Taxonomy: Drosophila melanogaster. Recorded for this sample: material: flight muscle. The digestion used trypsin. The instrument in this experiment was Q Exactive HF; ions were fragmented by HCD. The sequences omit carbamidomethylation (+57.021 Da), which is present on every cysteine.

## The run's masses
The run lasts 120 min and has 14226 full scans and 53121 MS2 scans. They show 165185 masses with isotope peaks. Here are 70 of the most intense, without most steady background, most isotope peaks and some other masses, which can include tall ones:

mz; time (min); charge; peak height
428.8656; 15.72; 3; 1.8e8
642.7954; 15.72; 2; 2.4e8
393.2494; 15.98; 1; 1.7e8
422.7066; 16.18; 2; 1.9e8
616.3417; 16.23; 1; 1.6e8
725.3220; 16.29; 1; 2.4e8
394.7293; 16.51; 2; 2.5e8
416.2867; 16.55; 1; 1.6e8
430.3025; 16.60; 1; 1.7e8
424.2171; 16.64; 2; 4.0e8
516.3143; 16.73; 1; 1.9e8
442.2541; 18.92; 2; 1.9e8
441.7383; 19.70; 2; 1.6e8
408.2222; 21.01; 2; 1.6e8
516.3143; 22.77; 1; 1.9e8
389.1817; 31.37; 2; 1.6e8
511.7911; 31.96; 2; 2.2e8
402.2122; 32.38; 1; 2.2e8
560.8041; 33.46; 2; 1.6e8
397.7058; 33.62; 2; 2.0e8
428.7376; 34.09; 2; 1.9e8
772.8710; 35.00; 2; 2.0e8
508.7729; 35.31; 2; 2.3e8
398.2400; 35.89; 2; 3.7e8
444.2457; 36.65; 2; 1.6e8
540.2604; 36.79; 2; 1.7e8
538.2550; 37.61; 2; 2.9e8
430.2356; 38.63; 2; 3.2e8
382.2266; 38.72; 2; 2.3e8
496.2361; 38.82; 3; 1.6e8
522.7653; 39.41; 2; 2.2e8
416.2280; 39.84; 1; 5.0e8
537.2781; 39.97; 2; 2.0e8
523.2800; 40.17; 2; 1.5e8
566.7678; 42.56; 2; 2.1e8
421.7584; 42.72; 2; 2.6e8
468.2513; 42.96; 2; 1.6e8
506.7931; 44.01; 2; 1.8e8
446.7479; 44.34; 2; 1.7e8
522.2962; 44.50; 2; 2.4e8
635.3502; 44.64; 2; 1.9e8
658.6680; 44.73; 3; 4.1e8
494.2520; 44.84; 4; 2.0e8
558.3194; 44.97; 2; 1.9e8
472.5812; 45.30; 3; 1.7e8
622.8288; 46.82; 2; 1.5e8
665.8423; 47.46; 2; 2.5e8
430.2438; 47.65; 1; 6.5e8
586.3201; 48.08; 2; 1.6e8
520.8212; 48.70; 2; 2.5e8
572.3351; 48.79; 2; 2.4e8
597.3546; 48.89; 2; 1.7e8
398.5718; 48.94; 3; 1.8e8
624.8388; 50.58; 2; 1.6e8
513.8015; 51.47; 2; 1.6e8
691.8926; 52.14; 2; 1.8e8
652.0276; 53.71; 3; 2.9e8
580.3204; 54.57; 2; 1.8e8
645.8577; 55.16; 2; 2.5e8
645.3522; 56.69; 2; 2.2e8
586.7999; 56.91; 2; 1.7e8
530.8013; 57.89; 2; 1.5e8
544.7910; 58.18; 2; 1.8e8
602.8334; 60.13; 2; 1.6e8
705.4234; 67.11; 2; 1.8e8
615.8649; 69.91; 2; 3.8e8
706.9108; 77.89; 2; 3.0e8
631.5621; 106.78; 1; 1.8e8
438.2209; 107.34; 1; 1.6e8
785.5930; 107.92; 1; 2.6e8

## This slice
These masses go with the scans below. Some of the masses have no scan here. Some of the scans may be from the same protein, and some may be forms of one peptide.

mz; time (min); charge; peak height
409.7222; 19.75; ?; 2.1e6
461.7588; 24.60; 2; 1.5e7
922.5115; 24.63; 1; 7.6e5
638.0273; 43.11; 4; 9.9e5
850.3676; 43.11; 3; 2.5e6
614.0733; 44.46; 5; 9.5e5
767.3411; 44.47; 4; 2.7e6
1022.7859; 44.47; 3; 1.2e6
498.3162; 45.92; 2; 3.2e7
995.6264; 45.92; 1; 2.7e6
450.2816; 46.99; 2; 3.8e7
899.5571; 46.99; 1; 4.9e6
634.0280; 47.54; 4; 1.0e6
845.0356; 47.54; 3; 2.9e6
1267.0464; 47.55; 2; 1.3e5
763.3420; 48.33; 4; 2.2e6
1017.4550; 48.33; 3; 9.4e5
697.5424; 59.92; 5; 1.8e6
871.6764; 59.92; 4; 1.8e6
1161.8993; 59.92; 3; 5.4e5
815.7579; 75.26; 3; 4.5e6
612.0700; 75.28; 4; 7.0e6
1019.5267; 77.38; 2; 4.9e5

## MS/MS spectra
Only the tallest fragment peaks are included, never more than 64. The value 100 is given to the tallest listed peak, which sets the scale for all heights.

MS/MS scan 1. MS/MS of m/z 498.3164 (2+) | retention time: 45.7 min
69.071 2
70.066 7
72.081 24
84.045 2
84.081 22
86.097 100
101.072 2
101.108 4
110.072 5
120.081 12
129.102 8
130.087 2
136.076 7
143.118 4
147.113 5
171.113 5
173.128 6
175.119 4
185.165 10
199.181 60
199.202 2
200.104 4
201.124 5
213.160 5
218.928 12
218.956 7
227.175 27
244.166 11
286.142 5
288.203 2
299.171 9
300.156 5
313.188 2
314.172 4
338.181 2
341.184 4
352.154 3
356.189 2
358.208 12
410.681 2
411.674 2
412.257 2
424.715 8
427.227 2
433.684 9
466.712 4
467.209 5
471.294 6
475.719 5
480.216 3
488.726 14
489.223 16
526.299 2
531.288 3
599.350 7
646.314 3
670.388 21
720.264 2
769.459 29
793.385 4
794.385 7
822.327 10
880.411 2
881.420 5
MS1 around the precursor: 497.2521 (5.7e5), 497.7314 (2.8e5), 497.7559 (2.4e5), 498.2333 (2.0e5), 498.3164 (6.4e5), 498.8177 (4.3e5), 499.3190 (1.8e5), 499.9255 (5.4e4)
Match: LIVAQINPK, probability 99%
Fragment matches: imm L/I = 86.097 | a2 = 199.181 | y7 = 769.459 | b2 = 227.175 | imm V = 72.081 | imm K-NH3 = 84.081 | y6 = 670.388 | y3 = 358.208 | y2 = 244.166 | IV-CO internal = 185.165 | VAQ internal = 299.171 | y1-H2O = 129.102 | y5 = 599.350 | imm P = 70.066 | y4 = 471.294 | IV internal = 213.160 | y1 = 147.113 | VA internal = 171.113 | AQ internal = 200.104 | y3-NH3 = 341.184 | imm K = 101.108 | VA-CO internal = 143.118 | imm Q = 101.072 | y1-NH3 = 130.087 | IVAQ internal = 412.257 | AQIN internal = 427.227 | imm Q-NH3 = 84.045 | AQI internal = 313.188
Likely co-fragmented peptide: ISFDEVQR, 2+, precursor 497.26. Ions: y1 = 175.119 | b2 = 201.124 | y4 = 531.288 | y5 = 646.314 | y6 = 793.385 | y7 = 880.411

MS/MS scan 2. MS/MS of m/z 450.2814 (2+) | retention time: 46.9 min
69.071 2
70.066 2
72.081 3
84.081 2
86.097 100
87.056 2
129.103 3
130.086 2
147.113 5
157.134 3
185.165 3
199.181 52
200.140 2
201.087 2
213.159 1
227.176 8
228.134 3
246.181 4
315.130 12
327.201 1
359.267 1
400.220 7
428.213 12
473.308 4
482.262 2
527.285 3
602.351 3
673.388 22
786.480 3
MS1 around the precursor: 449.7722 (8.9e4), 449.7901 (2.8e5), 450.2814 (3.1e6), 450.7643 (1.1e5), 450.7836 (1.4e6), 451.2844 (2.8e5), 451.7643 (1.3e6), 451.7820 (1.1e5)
Match: LIAENLVK, probability 99%
Fragment matches: imm L/I = 86.097 | a2 = 199.181 | y6 = 673.388 | AEN internal = 315.130 | IAEN internal = 428.213 | b2 = 227.176 | y1 = 147.113 | y2 = 246.181 | y4 = 473.308 | imm V = 72.081 | LV-CO internal = 185.165 | y7 = 786.480 | NL internal = 228.134 | y1-H2O = 129.103 | y5 = 602.351 | y1-NH3 = 130.086 | imm K-NH3 = 84.081 | AE internal = 201.087 | NL-CO internal = 200.140 | imm N = 87.056 | NLV internal = 327.201 | y3 = 359.267 | LV internal = 213.159

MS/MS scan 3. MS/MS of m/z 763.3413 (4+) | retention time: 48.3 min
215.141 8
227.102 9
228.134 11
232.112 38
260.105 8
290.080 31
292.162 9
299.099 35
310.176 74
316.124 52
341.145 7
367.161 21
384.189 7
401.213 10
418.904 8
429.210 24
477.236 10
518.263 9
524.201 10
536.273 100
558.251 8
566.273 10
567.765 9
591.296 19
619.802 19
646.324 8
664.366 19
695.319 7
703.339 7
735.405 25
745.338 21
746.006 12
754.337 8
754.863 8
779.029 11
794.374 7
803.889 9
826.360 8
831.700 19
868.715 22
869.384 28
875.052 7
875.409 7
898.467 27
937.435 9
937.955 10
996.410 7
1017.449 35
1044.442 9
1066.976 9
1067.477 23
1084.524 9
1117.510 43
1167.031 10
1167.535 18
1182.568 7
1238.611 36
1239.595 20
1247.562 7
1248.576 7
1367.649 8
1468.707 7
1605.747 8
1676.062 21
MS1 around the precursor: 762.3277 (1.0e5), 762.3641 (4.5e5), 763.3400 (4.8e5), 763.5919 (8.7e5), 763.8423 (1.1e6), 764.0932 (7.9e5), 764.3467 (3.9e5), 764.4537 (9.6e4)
Match: SNNLECVTVCHMHTEGPGEYAKPEYK, probability 99%
Fragment matches: y4 = 536.273 | y2 = 310.176 | b3 = 316.124 | y19++ = 1117.510 | CV-CO internal = 232.112 | y11 = 1238.611 | b9 = 1017.449 | b3-NH3 = 299.099 | EC internal = 290.080 | y7 = 898.467 | y6 = 735.405 | b4 = 429.210 | y19+++ = 745.338 | y5 = 664.366 | y21+++ = 831.700 | y11++ = 619.802 | y10++ = 591.296 | y20++ 13C = 1167.535 | NL internal = 228.134 | a4 = 401.213 | y20++ = 1167.031 | y4-H2O = 518.263 | y9 = 1084.524 | y18++ = 1066.976 | y16++ = 937.435 | PE internal = 227.102 | CV internal = 260.105 | y12 = 1367.649 | b5 = 558.251 | y14 = 1605.747 | y14-H2O++ = 794.374 | EGPG internal = 341.145 | y13 = 1468.707

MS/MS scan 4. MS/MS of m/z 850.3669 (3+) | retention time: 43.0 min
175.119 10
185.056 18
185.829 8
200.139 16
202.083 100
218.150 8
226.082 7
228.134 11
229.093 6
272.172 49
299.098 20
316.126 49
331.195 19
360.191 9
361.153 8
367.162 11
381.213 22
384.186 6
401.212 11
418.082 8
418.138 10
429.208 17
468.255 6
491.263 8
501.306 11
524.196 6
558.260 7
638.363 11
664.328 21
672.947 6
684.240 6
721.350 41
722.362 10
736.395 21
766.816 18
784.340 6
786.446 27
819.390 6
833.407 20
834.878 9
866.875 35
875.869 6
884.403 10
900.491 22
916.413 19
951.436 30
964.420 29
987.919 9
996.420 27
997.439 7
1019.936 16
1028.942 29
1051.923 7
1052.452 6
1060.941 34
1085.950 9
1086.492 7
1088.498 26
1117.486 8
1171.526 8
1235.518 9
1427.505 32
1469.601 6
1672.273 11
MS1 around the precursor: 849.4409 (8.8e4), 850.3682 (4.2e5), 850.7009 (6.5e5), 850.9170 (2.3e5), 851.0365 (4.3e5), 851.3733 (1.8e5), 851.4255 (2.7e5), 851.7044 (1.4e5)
Compared with scan 3, the neutral mass is about 501.26 Da lighter. Recurring here: scan 3's b3, b4 and b5. Moved by the same mass, divided by the ion's charge: scan 3's y19++ to 866.875 (y15++ here), y20++ to 916.413 (y16++ here).
Match: SNNLECVTVCHM[Oxidation]HTEGPGEYAK, probability 99%
Fragment matches: b2 = 202.083 | b3 = 316.126 | y7 = 721.350 | y15++ = 866.875 | y18++ = 1060.941 | y9 = 951.436 | y17-CH4SO++ = 964.420 | y18-CH4SO++ = 1028.942 | y17++ = 996.420 | y10 = 1088.498 | y3 = 381.213 | y6 = 664.328 | b3-NH3 = 299.098 | y16++ = 916.413 | y13++ = 766.816 | b2-NH3 = 185.056 | b4 = 429.208 | y2-H2O = 200.139 | a4 = 401.212 | NL internal = 228.134 | y16-CH4SO++ = 884.403 | y17-NH3++ = 987.919 | y15-CH4SO++ = 834.878 | y11 = 1235.518 | y19++ = 1117.486 | y2 = 218.150 | CVT internal = 361.153 | b5 = 558.260 | y18-H2O++ = 1051.923 | NN internal = 229.093

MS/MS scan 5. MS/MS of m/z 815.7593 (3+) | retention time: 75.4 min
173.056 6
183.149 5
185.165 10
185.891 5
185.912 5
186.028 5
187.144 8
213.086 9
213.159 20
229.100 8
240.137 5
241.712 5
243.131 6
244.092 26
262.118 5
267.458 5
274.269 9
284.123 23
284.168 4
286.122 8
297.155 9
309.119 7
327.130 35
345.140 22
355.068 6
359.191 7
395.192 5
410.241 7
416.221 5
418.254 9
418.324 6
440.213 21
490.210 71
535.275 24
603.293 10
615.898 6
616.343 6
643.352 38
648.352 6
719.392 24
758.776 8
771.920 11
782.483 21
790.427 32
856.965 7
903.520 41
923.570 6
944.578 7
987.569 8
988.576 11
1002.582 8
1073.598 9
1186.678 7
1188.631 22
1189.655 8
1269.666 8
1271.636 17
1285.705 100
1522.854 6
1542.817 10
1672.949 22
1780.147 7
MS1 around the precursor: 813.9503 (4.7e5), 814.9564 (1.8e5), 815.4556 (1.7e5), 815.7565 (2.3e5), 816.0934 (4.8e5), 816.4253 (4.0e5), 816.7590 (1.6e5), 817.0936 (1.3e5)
Match: DGATLQM[Oxidation]GIGSIPDAVLAALHNHK, probability 99%
Fragment matches: y12 = 1285.705 | y8 = 903.520 | y12++ = 643.352 | b4-H2O = 327.130 | y7 = 790.427 | b3 = 244.092 | y6 = 719.392 | y4 = 535.275 | PDA internal = 284.123 | b4 = 345.140 | y11 = 1188.631 | b5-H2O = 440.213 | VL internal = 213.159 | y15++ = 771.920 | y15 = 1542.817 | VL-CO internal = 185.165 | PD internal = 213.086 | y9 = 1002.582 | y17++ = 856.965 | y5 = 648.352 | b2 = 173.056 | y2 = 284.168

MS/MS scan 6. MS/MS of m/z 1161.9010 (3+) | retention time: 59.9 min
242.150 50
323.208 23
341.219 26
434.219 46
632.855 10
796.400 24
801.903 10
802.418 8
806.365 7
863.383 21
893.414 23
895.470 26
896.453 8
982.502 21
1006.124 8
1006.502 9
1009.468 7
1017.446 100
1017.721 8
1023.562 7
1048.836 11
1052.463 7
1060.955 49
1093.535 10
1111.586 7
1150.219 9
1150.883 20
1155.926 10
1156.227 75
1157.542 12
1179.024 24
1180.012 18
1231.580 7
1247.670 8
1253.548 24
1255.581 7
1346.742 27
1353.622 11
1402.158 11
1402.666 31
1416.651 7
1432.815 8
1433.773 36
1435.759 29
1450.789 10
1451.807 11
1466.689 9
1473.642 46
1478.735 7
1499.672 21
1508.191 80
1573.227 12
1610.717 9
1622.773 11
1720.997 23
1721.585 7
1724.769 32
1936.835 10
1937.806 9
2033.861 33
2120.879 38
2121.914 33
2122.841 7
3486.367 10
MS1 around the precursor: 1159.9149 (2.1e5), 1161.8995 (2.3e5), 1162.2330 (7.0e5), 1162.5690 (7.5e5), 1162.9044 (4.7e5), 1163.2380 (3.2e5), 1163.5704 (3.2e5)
Match: QIVKPDVSFIHVSPPDNHGYCSLGTSVDCVR, probability 99%
Fragment matches: y18++ = 1017.446 | y27++ = 1508.191 | precursor-NH3+++ = 1156.227 | b2 = 242.150 | y19++ = 1060.955 | y13 = 1473.642 | y3 = 434.219 | y19 = 2120.879 | b13-NH3 = 1433.773 | y18 = 2033.861 | y15 = 1724.769 | y25++ 13C = 1402.666 | b12-NH3 = 1346.742 | b3 = 341.219 | y21++ = 1179.024 | y11 = 1253.548 | b3-H2O = 323.208 | y8 = 893.414 | y27-NH3++ = 1499.672 | y25++ = 1402.158 | b13 = 1450.789 | y10 = 1093.535 | y17 = 1936.835 | b11++ = 632.855 | y14 = 1610.717 | y9 = 1006.502 | b11-NH3 = 1247.670 | b13-H2O = 1432.815 | y12 = 1416.651 | y19-NH3++ = 1052.463

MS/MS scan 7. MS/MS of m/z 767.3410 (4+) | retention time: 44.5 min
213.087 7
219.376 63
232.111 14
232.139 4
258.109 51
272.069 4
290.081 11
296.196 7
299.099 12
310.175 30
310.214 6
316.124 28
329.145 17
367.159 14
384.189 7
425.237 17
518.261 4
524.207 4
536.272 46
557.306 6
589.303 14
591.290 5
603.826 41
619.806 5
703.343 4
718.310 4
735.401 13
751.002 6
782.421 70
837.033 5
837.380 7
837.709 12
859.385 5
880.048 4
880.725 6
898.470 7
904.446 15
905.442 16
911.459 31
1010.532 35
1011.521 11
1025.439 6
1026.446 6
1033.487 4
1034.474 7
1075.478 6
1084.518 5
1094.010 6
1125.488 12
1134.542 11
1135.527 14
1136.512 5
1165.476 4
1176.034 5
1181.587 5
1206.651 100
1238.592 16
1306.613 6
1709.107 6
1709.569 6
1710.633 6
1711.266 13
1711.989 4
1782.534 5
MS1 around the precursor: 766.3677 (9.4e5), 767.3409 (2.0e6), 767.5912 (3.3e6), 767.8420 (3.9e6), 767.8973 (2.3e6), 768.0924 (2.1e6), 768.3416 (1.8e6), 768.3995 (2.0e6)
Compared with scan 3, this peptide measures about 16.00 Da heavier. Recurring here: that scan's y2, y4, y6, y7, y9, y10++, y11 and y11++. Moved by the same mass, divided by the ion's charge: scan 3's y19++ to 1125.488, y21+++ to 837.033.
Match: SNNLECVTVCHM[Oxidation]HTEGPGEYAKPEYK, probability 90%
Fragment matches: y4 = 536.272 | y2 = 310.175 | b3 = 316.124 | y11 = 1238.592 | y6 = 735.401 | y19++ = 1125.488 | b3-NH3 = 299.099 | y7 = 898.470 | y17++ = 1025.439 | y21+++ = 837.033 | y11++ = 619.806 | y10++ = 591.290 | y9 = 1084.518 | y10 = 1181.587 | y22+++ = 880.048 | y4-H2O = 518.261
Likely co-fragmented peptide: LLTATESEVATQNR, 2+, precursor 766.90. Ions: y5 = 589.303 | y8 = 904.446 | y9 = 1033.487 | y10 = 1134.542 | y12 = 1306.613

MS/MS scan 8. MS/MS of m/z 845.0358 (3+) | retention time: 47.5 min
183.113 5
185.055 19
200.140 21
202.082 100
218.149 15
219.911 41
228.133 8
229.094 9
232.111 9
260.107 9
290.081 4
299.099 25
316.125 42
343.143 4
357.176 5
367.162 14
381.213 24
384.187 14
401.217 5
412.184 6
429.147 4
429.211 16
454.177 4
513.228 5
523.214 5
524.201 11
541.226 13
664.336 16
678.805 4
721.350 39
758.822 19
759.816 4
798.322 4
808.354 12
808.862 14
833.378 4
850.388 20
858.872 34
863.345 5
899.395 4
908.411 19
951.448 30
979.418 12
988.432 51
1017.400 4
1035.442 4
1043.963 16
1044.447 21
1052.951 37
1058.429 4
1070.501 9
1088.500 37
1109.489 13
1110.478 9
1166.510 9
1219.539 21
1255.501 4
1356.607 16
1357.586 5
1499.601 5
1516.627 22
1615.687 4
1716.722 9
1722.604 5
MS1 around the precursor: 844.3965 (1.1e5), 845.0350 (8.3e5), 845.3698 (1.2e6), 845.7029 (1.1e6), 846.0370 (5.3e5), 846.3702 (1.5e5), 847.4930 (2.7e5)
Relative to scan 4, the neutral mass is about 15.99 Da lighter. Recurring here: that scan's b3, b4, y2, y3, y6, y7, y9 and y10. Moved by the same mass, divided by the ion's charge: scan 4's y11 to 1219.539, y13++ to 758.822, y15++ to 858.872, y16++ to 908.411, y17++ to 988.432.
Match: SNNLECVTVCHMHTEGPGEYAK, probability 99%
Fragment matches: b2 = 202.082 | y17++ = 988.432 | b3 = 316.125 | y7 = 721.350 | y10 = 1088.500 | y18++ = 1052.951 | y15++ = 858.872 | y9 = 951.448 | b3-NH3 = 299.099 | y3 = 381.213 | y13 = 1516.627 | y18-NH3++ = 1044.447 | y2-H2O = 200.140 | y11 = 1219.539 | y8 = 850.388 | y16++ = 908.411 | y13++ = 758.822 | b2-NH3 = 185.055 | b4 = 429.211 | y12 = 1356.607 | y6 = 664.336 | y2 = 218.149 | y14++ 13C = 808.862 | y19++ = 1109.489 | b5-NH3 = 541.226 | y17-H2O++ = 979.418 | y14++ = 808.354 | CV-CO internal = 232.111 | CV internal = 260.107 | y10-H2O = 1070.501 | NN internal = 229.094 | y20++ = 1166.510 | y15 = 1716.722 | NL internal = 228.133 | b4-NH3 = 412.184 | a4 = 401.217 | NLE internal = 357.176 | y13-NH3 = 1499.601 | y16-H2O++ = 899.395 | y14 = 1615.687 | EC internal = 290.081 | y12++ = 678.805 | y8-NH3 = 833.378

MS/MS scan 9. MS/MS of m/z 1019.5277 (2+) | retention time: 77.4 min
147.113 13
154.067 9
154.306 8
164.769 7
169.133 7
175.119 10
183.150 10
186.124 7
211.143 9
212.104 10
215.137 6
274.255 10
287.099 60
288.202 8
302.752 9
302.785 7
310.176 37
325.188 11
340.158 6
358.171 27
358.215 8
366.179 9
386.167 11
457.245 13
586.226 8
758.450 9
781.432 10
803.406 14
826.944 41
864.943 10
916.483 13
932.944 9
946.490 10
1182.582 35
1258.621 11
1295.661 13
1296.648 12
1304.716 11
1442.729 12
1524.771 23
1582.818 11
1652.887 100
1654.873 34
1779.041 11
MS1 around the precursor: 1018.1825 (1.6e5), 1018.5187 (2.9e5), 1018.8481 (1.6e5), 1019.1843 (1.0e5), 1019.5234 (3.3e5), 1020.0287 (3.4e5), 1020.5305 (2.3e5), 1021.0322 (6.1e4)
Match: GDNVPIFLHEIPNLFYK, carrying a sodium ion in place of a proton (+21.982 Da) at an undetermined site, probability 90%
Fragment matches: y13 = 1652.887 | b3 = 287.099 | y13++ = 826.944 | y2 = 310.176 | y9 = 1182.582 | a4 = 358.171 | y3 = 457.245 | y1 = 147.113 | y10 = 1295.661 | y11 = 1442.729 | IPN internal = 325.188 | b4 = 386.167 | y6 = 781.432 | PN internal = 212.104 | b15++ = 864.943 | PI-CO internal = 183.150 | PI internal = 211.143 | PIF internal = 358.215

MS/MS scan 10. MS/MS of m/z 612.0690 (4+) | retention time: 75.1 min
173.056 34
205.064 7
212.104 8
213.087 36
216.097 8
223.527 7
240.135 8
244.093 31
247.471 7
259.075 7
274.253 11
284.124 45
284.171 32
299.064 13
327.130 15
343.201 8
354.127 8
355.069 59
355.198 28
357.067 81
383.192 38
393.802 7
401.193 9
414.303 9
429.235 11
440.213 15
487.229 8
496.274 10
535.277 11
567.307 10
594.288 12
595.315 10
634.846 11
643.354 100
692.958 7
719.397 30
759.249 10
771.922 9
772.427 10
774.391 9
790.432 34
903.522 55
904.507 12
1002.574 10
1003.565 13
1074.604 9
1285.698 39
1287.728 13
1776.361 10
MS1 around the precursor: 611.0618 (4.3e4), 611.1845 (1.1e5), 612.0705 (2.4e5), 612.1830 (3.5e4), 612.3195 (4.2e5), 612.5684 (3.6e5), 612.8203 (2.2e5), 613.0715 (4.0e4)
The same neutral mass as scan 5, at another charge and at about the same time. Shared peaks include scan 5's y4, y6, y7, y8, y9, y12, y12++ and y15++.
Match: DGATLQM[Oxidation]GIGSIPDAVLAALHNHK, probability 90%
Fragment matches: y12++ = 643.354 | y8 = 903.522 | PDA internal = 284.124 | y12 = 1285.698 | PDAV internal = 383.192 | PD internal = 213.087 | b2 = 173.056 | y7 = 790.432 | y2 = 284.171 | b3 = 244.093 | y6 = 719.397 | GSIP internal = 355.198 | b4-H2O = 327.130 | b5-H2O = 440.213 | y12-NH3++ = 634.846 | y4 = 535.277 | y12+++ = 429.235 | y15++ 13C = 772.427 | y9 = 1002.574 | PDAVL internal = 496.274 | y15++ = 771.922 | a3 = 216.097 | M[Oxidation]G internal = 205.064

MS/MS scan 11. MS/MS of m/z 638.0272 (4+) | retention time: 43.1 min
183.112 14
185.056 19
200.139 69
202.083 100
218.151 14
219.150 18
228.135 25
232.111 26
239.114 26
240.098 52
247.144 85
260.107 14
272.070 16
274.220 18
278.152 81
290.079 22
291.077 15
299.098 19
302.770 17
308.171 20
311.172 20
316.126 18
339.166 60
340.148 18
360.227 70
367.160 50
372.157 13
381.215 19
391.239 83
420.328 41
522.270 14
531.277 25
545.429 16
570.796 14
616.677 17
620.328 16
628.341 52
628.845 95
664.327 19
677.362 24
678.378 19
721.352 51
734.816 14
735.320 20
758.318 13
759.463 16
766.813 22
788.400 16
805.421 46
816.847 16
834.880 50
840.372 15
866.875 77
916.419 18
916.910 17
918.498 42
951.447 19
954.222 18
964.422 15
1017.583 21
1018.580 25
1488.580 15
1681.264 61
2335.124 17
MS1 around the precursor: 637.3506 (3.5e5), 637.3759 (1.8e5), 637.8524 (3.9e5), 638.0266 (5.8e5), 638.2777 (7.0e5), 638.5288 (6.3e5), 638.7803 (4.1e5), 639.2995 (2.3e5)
The same neutral mass as scan 4, in a different charge state and at about the same time. Recurring here: scan 4's y2, y3, y6, y7, y9, y13++, y15++ and y16++.
Match: SNNLECVTVCHM[Oxidation]HTEGPGEYAK, probability 90%
Fragment matches: b2 = 202.083 | y15++ = 866.875 | y2-H2O = 200.139 | y7 = 721.352 | y15-CH4SO++ = 834.880 | y13++ = 766.813 | y13-CH4SO++ 13C = 735.320 | y3 = 381.215 | b2-NH3 = 185.056 | y6 = 664.327 | y9 = 951.447 | b3-NH3 = 299.098 | y16++ = 916.419 | b3 = 316.126 | y13-CH4SO++ = 734.816 | y2 = 218.151

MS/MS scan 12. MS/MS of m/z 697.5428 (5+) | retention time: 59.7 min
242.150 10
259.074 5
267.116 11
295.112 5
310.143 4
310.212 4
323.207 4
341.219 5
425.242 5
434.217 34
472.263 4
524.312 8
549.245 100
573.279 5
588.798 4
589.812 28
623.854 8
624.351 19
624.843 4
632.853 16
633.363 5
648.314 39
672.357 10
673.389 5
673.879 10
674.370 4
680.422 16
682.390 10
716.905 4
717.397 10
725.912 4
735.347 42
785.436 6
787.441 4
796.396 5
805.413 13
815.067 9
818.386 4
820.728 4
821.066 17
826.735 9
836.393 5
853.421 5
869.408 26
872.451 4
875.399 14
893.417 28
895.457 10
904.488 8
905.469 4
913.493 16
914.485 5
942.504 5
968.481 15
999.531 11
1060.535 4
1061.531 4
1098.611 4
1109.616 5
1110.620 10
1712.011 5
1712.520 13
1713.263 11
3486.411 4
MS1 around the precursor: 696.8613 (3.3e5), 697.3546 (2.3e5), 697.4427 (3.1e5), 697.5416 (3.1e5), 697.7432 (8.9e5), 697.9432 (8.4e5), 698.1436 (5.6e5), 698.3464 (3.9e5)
The same neutral mass as scan 6, at another charge and at about the same time. Recurring here: scan 6's b2, b3, b11++, y3 and y8.
Match: QIVKPDVSFIHVSPPDNHGYCSLGTSVDCVR, probability 90%
Fragment matches: y4 = 549.245 | y6 = 735.347 | y5 = 648.314 | y3 = 434.217 | y8 = 893.417 | b11++ = 632.853 | y8-H2O = 875.399 | b12-NH3++ = 673.879 | b13-NH3++ = 717.397 | b10-NH3 = 1110.620 | b12++ = 682.390 | b2 = 242.150 | b22+++ = 826.735 | b11-H2O++ = 623.854 | b12-H2O++ = 673.389 | y7 = 836.393 | b3 = 341.219 | b8-H2O++ = 425.242 | b13-H2O++ = 716.905 | b13++ = 725.912 | b3-H2O = 323.207 | y7-H2O = 818.386

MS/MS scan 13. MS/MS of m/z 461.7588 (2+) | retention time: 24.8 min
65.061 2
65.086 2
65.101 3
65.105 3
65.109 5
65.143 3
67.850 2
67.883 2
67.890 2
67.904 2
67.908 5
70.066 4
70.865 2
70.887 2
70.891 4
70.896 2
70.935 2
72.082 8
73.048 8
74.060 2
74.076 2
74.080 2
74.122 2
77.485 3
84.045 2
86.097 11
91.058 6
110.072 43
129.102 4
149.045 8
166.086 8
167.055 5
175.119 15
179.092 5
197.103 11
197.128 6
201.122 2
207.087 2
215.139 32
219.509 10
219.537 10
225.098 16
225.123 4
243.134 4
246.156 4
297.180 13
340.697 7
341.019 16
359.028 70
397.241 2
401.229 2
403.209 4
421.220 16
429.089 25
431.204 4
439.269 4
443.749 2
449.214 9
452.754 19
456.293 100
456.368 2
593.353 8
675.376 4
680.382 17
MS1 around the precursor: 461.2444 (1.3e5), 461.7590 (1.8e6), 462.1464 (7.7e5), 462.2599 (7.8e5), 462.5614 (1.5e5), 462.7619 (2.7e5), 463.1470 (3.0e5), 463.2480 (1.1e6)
Match: ELSHPIAR, probability 99%
Fragment matches: y4 = 456.293 | imm H = 110.072 | a2 = 215.139 | precursor-H2O++ = 452.754 | y6 = 680.382 | SH internal = 225.098 | y1 = 175.119 | y5++ = 297.180 | SH-CO internal = 197.103 | imm L/I = 86.097 | b4-H2O = 449.214 | y5 = 593.353 | y6++ = 340.697 | b2 = 243.134 | y2 = 246.156 | y4-NH3 = 439.269 | imm P = 70.066 | b2-H2O = 225.123 | LS internal = 201.122 | y7++ = 397.241 | imm E-H2O = 84.045 | SH-H2O internal = 207.087

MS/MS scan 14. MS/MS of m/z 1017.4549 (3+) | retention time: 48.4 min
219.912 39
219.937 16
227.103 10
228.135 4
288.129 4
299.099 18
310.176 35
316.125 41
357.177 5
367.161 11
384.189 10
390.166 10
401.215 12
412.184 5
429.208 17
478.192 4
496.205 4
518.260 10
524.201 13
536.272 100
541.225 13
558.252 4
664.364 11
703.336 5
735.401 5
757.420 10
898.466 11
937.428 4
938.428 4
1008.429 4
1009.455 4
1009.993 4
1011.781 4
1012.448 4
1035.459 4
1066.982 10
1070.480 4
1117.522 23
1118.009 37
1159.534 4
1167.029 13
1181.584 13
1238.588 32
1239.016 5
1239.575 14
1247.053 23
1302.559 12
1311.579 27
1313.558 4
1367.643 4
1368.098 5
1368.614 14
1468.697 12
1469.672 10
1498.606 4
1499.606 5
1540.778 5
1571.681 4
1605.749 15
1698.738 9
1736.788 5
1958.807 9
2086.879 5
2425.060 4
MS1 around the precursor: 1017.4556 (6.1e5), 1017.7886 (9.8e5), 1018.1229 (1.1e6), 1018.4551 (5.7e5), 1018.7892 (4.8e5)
Same neutral mass as scan 3, in a different charge state and at about the same time. Shared peaks include that scan's y7, y11, y12, y13, y14, y16++, y18++ and y20++.
Match: SNNLECVTVCHMHTEGPGEYAKPEYK, probability 99%
Fragment matches: y4 = 536.272 | b3 = 316.125 | y2 = 310.176 | y11 = 1238.588 | y22++ = 1311.579 | y21++ = 1247.053 | b3-NH3 = 299.099 | b4 = 429.208 | y14 = 1605.749 | b5-NH3 = 541.225 | y20++ = 1167.029 | y10 = 1181.584 | y22-H2O++ = 1302.559 | a4 = 401.215 | y13 = 1468.697 | y5 = 664.364 | y7 = 898.466 | y18++ = 1066.982 | PEY internal = 390.166 | PE internal = 227.103 | y4-H2O = 518.260 | y6 = 735.401 | y15 = 1736.788 | NLE internal = 357.177 | y23++ = 1368.098 | b4-NH3 = 412.184 | b5 = 558.252 | a3 = 288.129 | precursor-NH3+++ = 1011.781 | y12 = 1367.643 | y17-H2O++ = 1008.429 | NL internal = 228.135 | y16++ = 937.428

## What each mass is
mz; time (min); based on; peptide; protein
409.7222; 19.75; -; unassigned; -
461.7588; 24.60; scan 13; ELSHPIAR; GM14349p (Q9VAC1)
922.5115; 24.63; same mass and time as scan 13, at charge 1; ELSHPIAR; GM14349p (Q9VAC1)
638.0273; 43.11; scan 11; SNNLECVTVCHM[Oxidation]HTEGPGEYAK; GM14349p (Q9VAC1)
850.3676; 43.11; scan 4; SNNLECVTVCHM[Oxidation]HTEGPGEYAK; GM14349p (Q9VAC1)
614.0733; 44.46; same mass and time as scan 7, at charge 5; SNNLECVTVCHM[Oxidation]HTEGPGEYAKPEYK; GM14349p (Q9VAC1)
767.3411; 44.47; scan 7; SNNLECVTVCHM[Oxidation]HTEGPGEYAKPEYK; GM14349p (Q9VAC1)
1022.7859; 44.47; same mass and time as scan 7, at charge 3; SNNLECVTVCHM[Oxidation]HTEGPGEYAKPEYK; GM14349p (Q9VAC1)
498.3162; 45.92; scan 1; LIVAQINPK; GM14349p (Q9VAC1)
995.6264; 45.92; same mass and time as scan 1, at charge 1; LIVAQINPK; GM14349p (Q9VAC1)
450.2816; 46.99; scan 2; LIAENLVK; GM14349p (Q9VAC1)
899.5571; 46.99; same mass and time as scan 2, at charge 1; LIAENLVK; GM14349p (Q9VAC1)
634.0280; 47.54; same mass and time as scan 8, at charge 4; SNNLECVTVCHMHTEGPGEYAK; GM14349p (Q9VAC1)
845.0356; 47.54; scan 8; SNNLECVTVCHMHTEGPGEYAK; GM14349p (Q9VAC1)
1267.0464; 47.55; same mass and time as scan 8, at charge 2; SNNLECVTVCHMHTEGPGEYAK; GM14349p (Q9VAC1)
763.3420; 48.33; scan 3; SNNLECVTVCHMHTEGPGEYAKPEYK; GM14349p (Q9VAC1)
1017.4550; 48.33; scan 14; SNNLECVTVCHMHTEGPGEYAKPEYK; GM14349p (Q9VAC1)
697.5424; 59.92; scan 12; QIVKPDVSFIHVSPPDNHGYCSLGTSVDCVR; GM14349p (Q9VAC1)
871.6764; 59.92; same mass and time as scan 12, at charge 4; QIVKPDVSFIHVSPPDNHGYCSLGTSVDCVR; GM14349p (Q9VAC1)
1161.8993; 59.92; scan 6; QIVKPDVSFIHVSPPDNHGYCSLGTSVDCVR; GM14349p (Q9VAC1)
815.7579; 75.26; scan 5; DGATLQM[Oxidation]GIGSIPDAVLAALHNHK; GM14349p (Q9VAC1)
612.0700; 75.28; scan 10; DGATLQM[Oxidation]GIGSIPDAVLAALHNHK; GM14349p (Q9VAC1)
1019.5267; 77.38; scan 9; GDNVPIFLHEIPNLFYK + a sodium ion in place of a proton (+21.982 Da) (site open); GM14349p (Q9VAC1)

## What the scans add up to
- Scans 1, 2, 3, 4, 5, 6, 7, 8, 9, 10, 11, 12, 13 and 14: 8 peptides of GM14349p (anon-WO0153538.36, Q9VAC1). These scans cover residues 37-44, 86-111, 134-181, 189-197 and 240-271 of its 477 residues.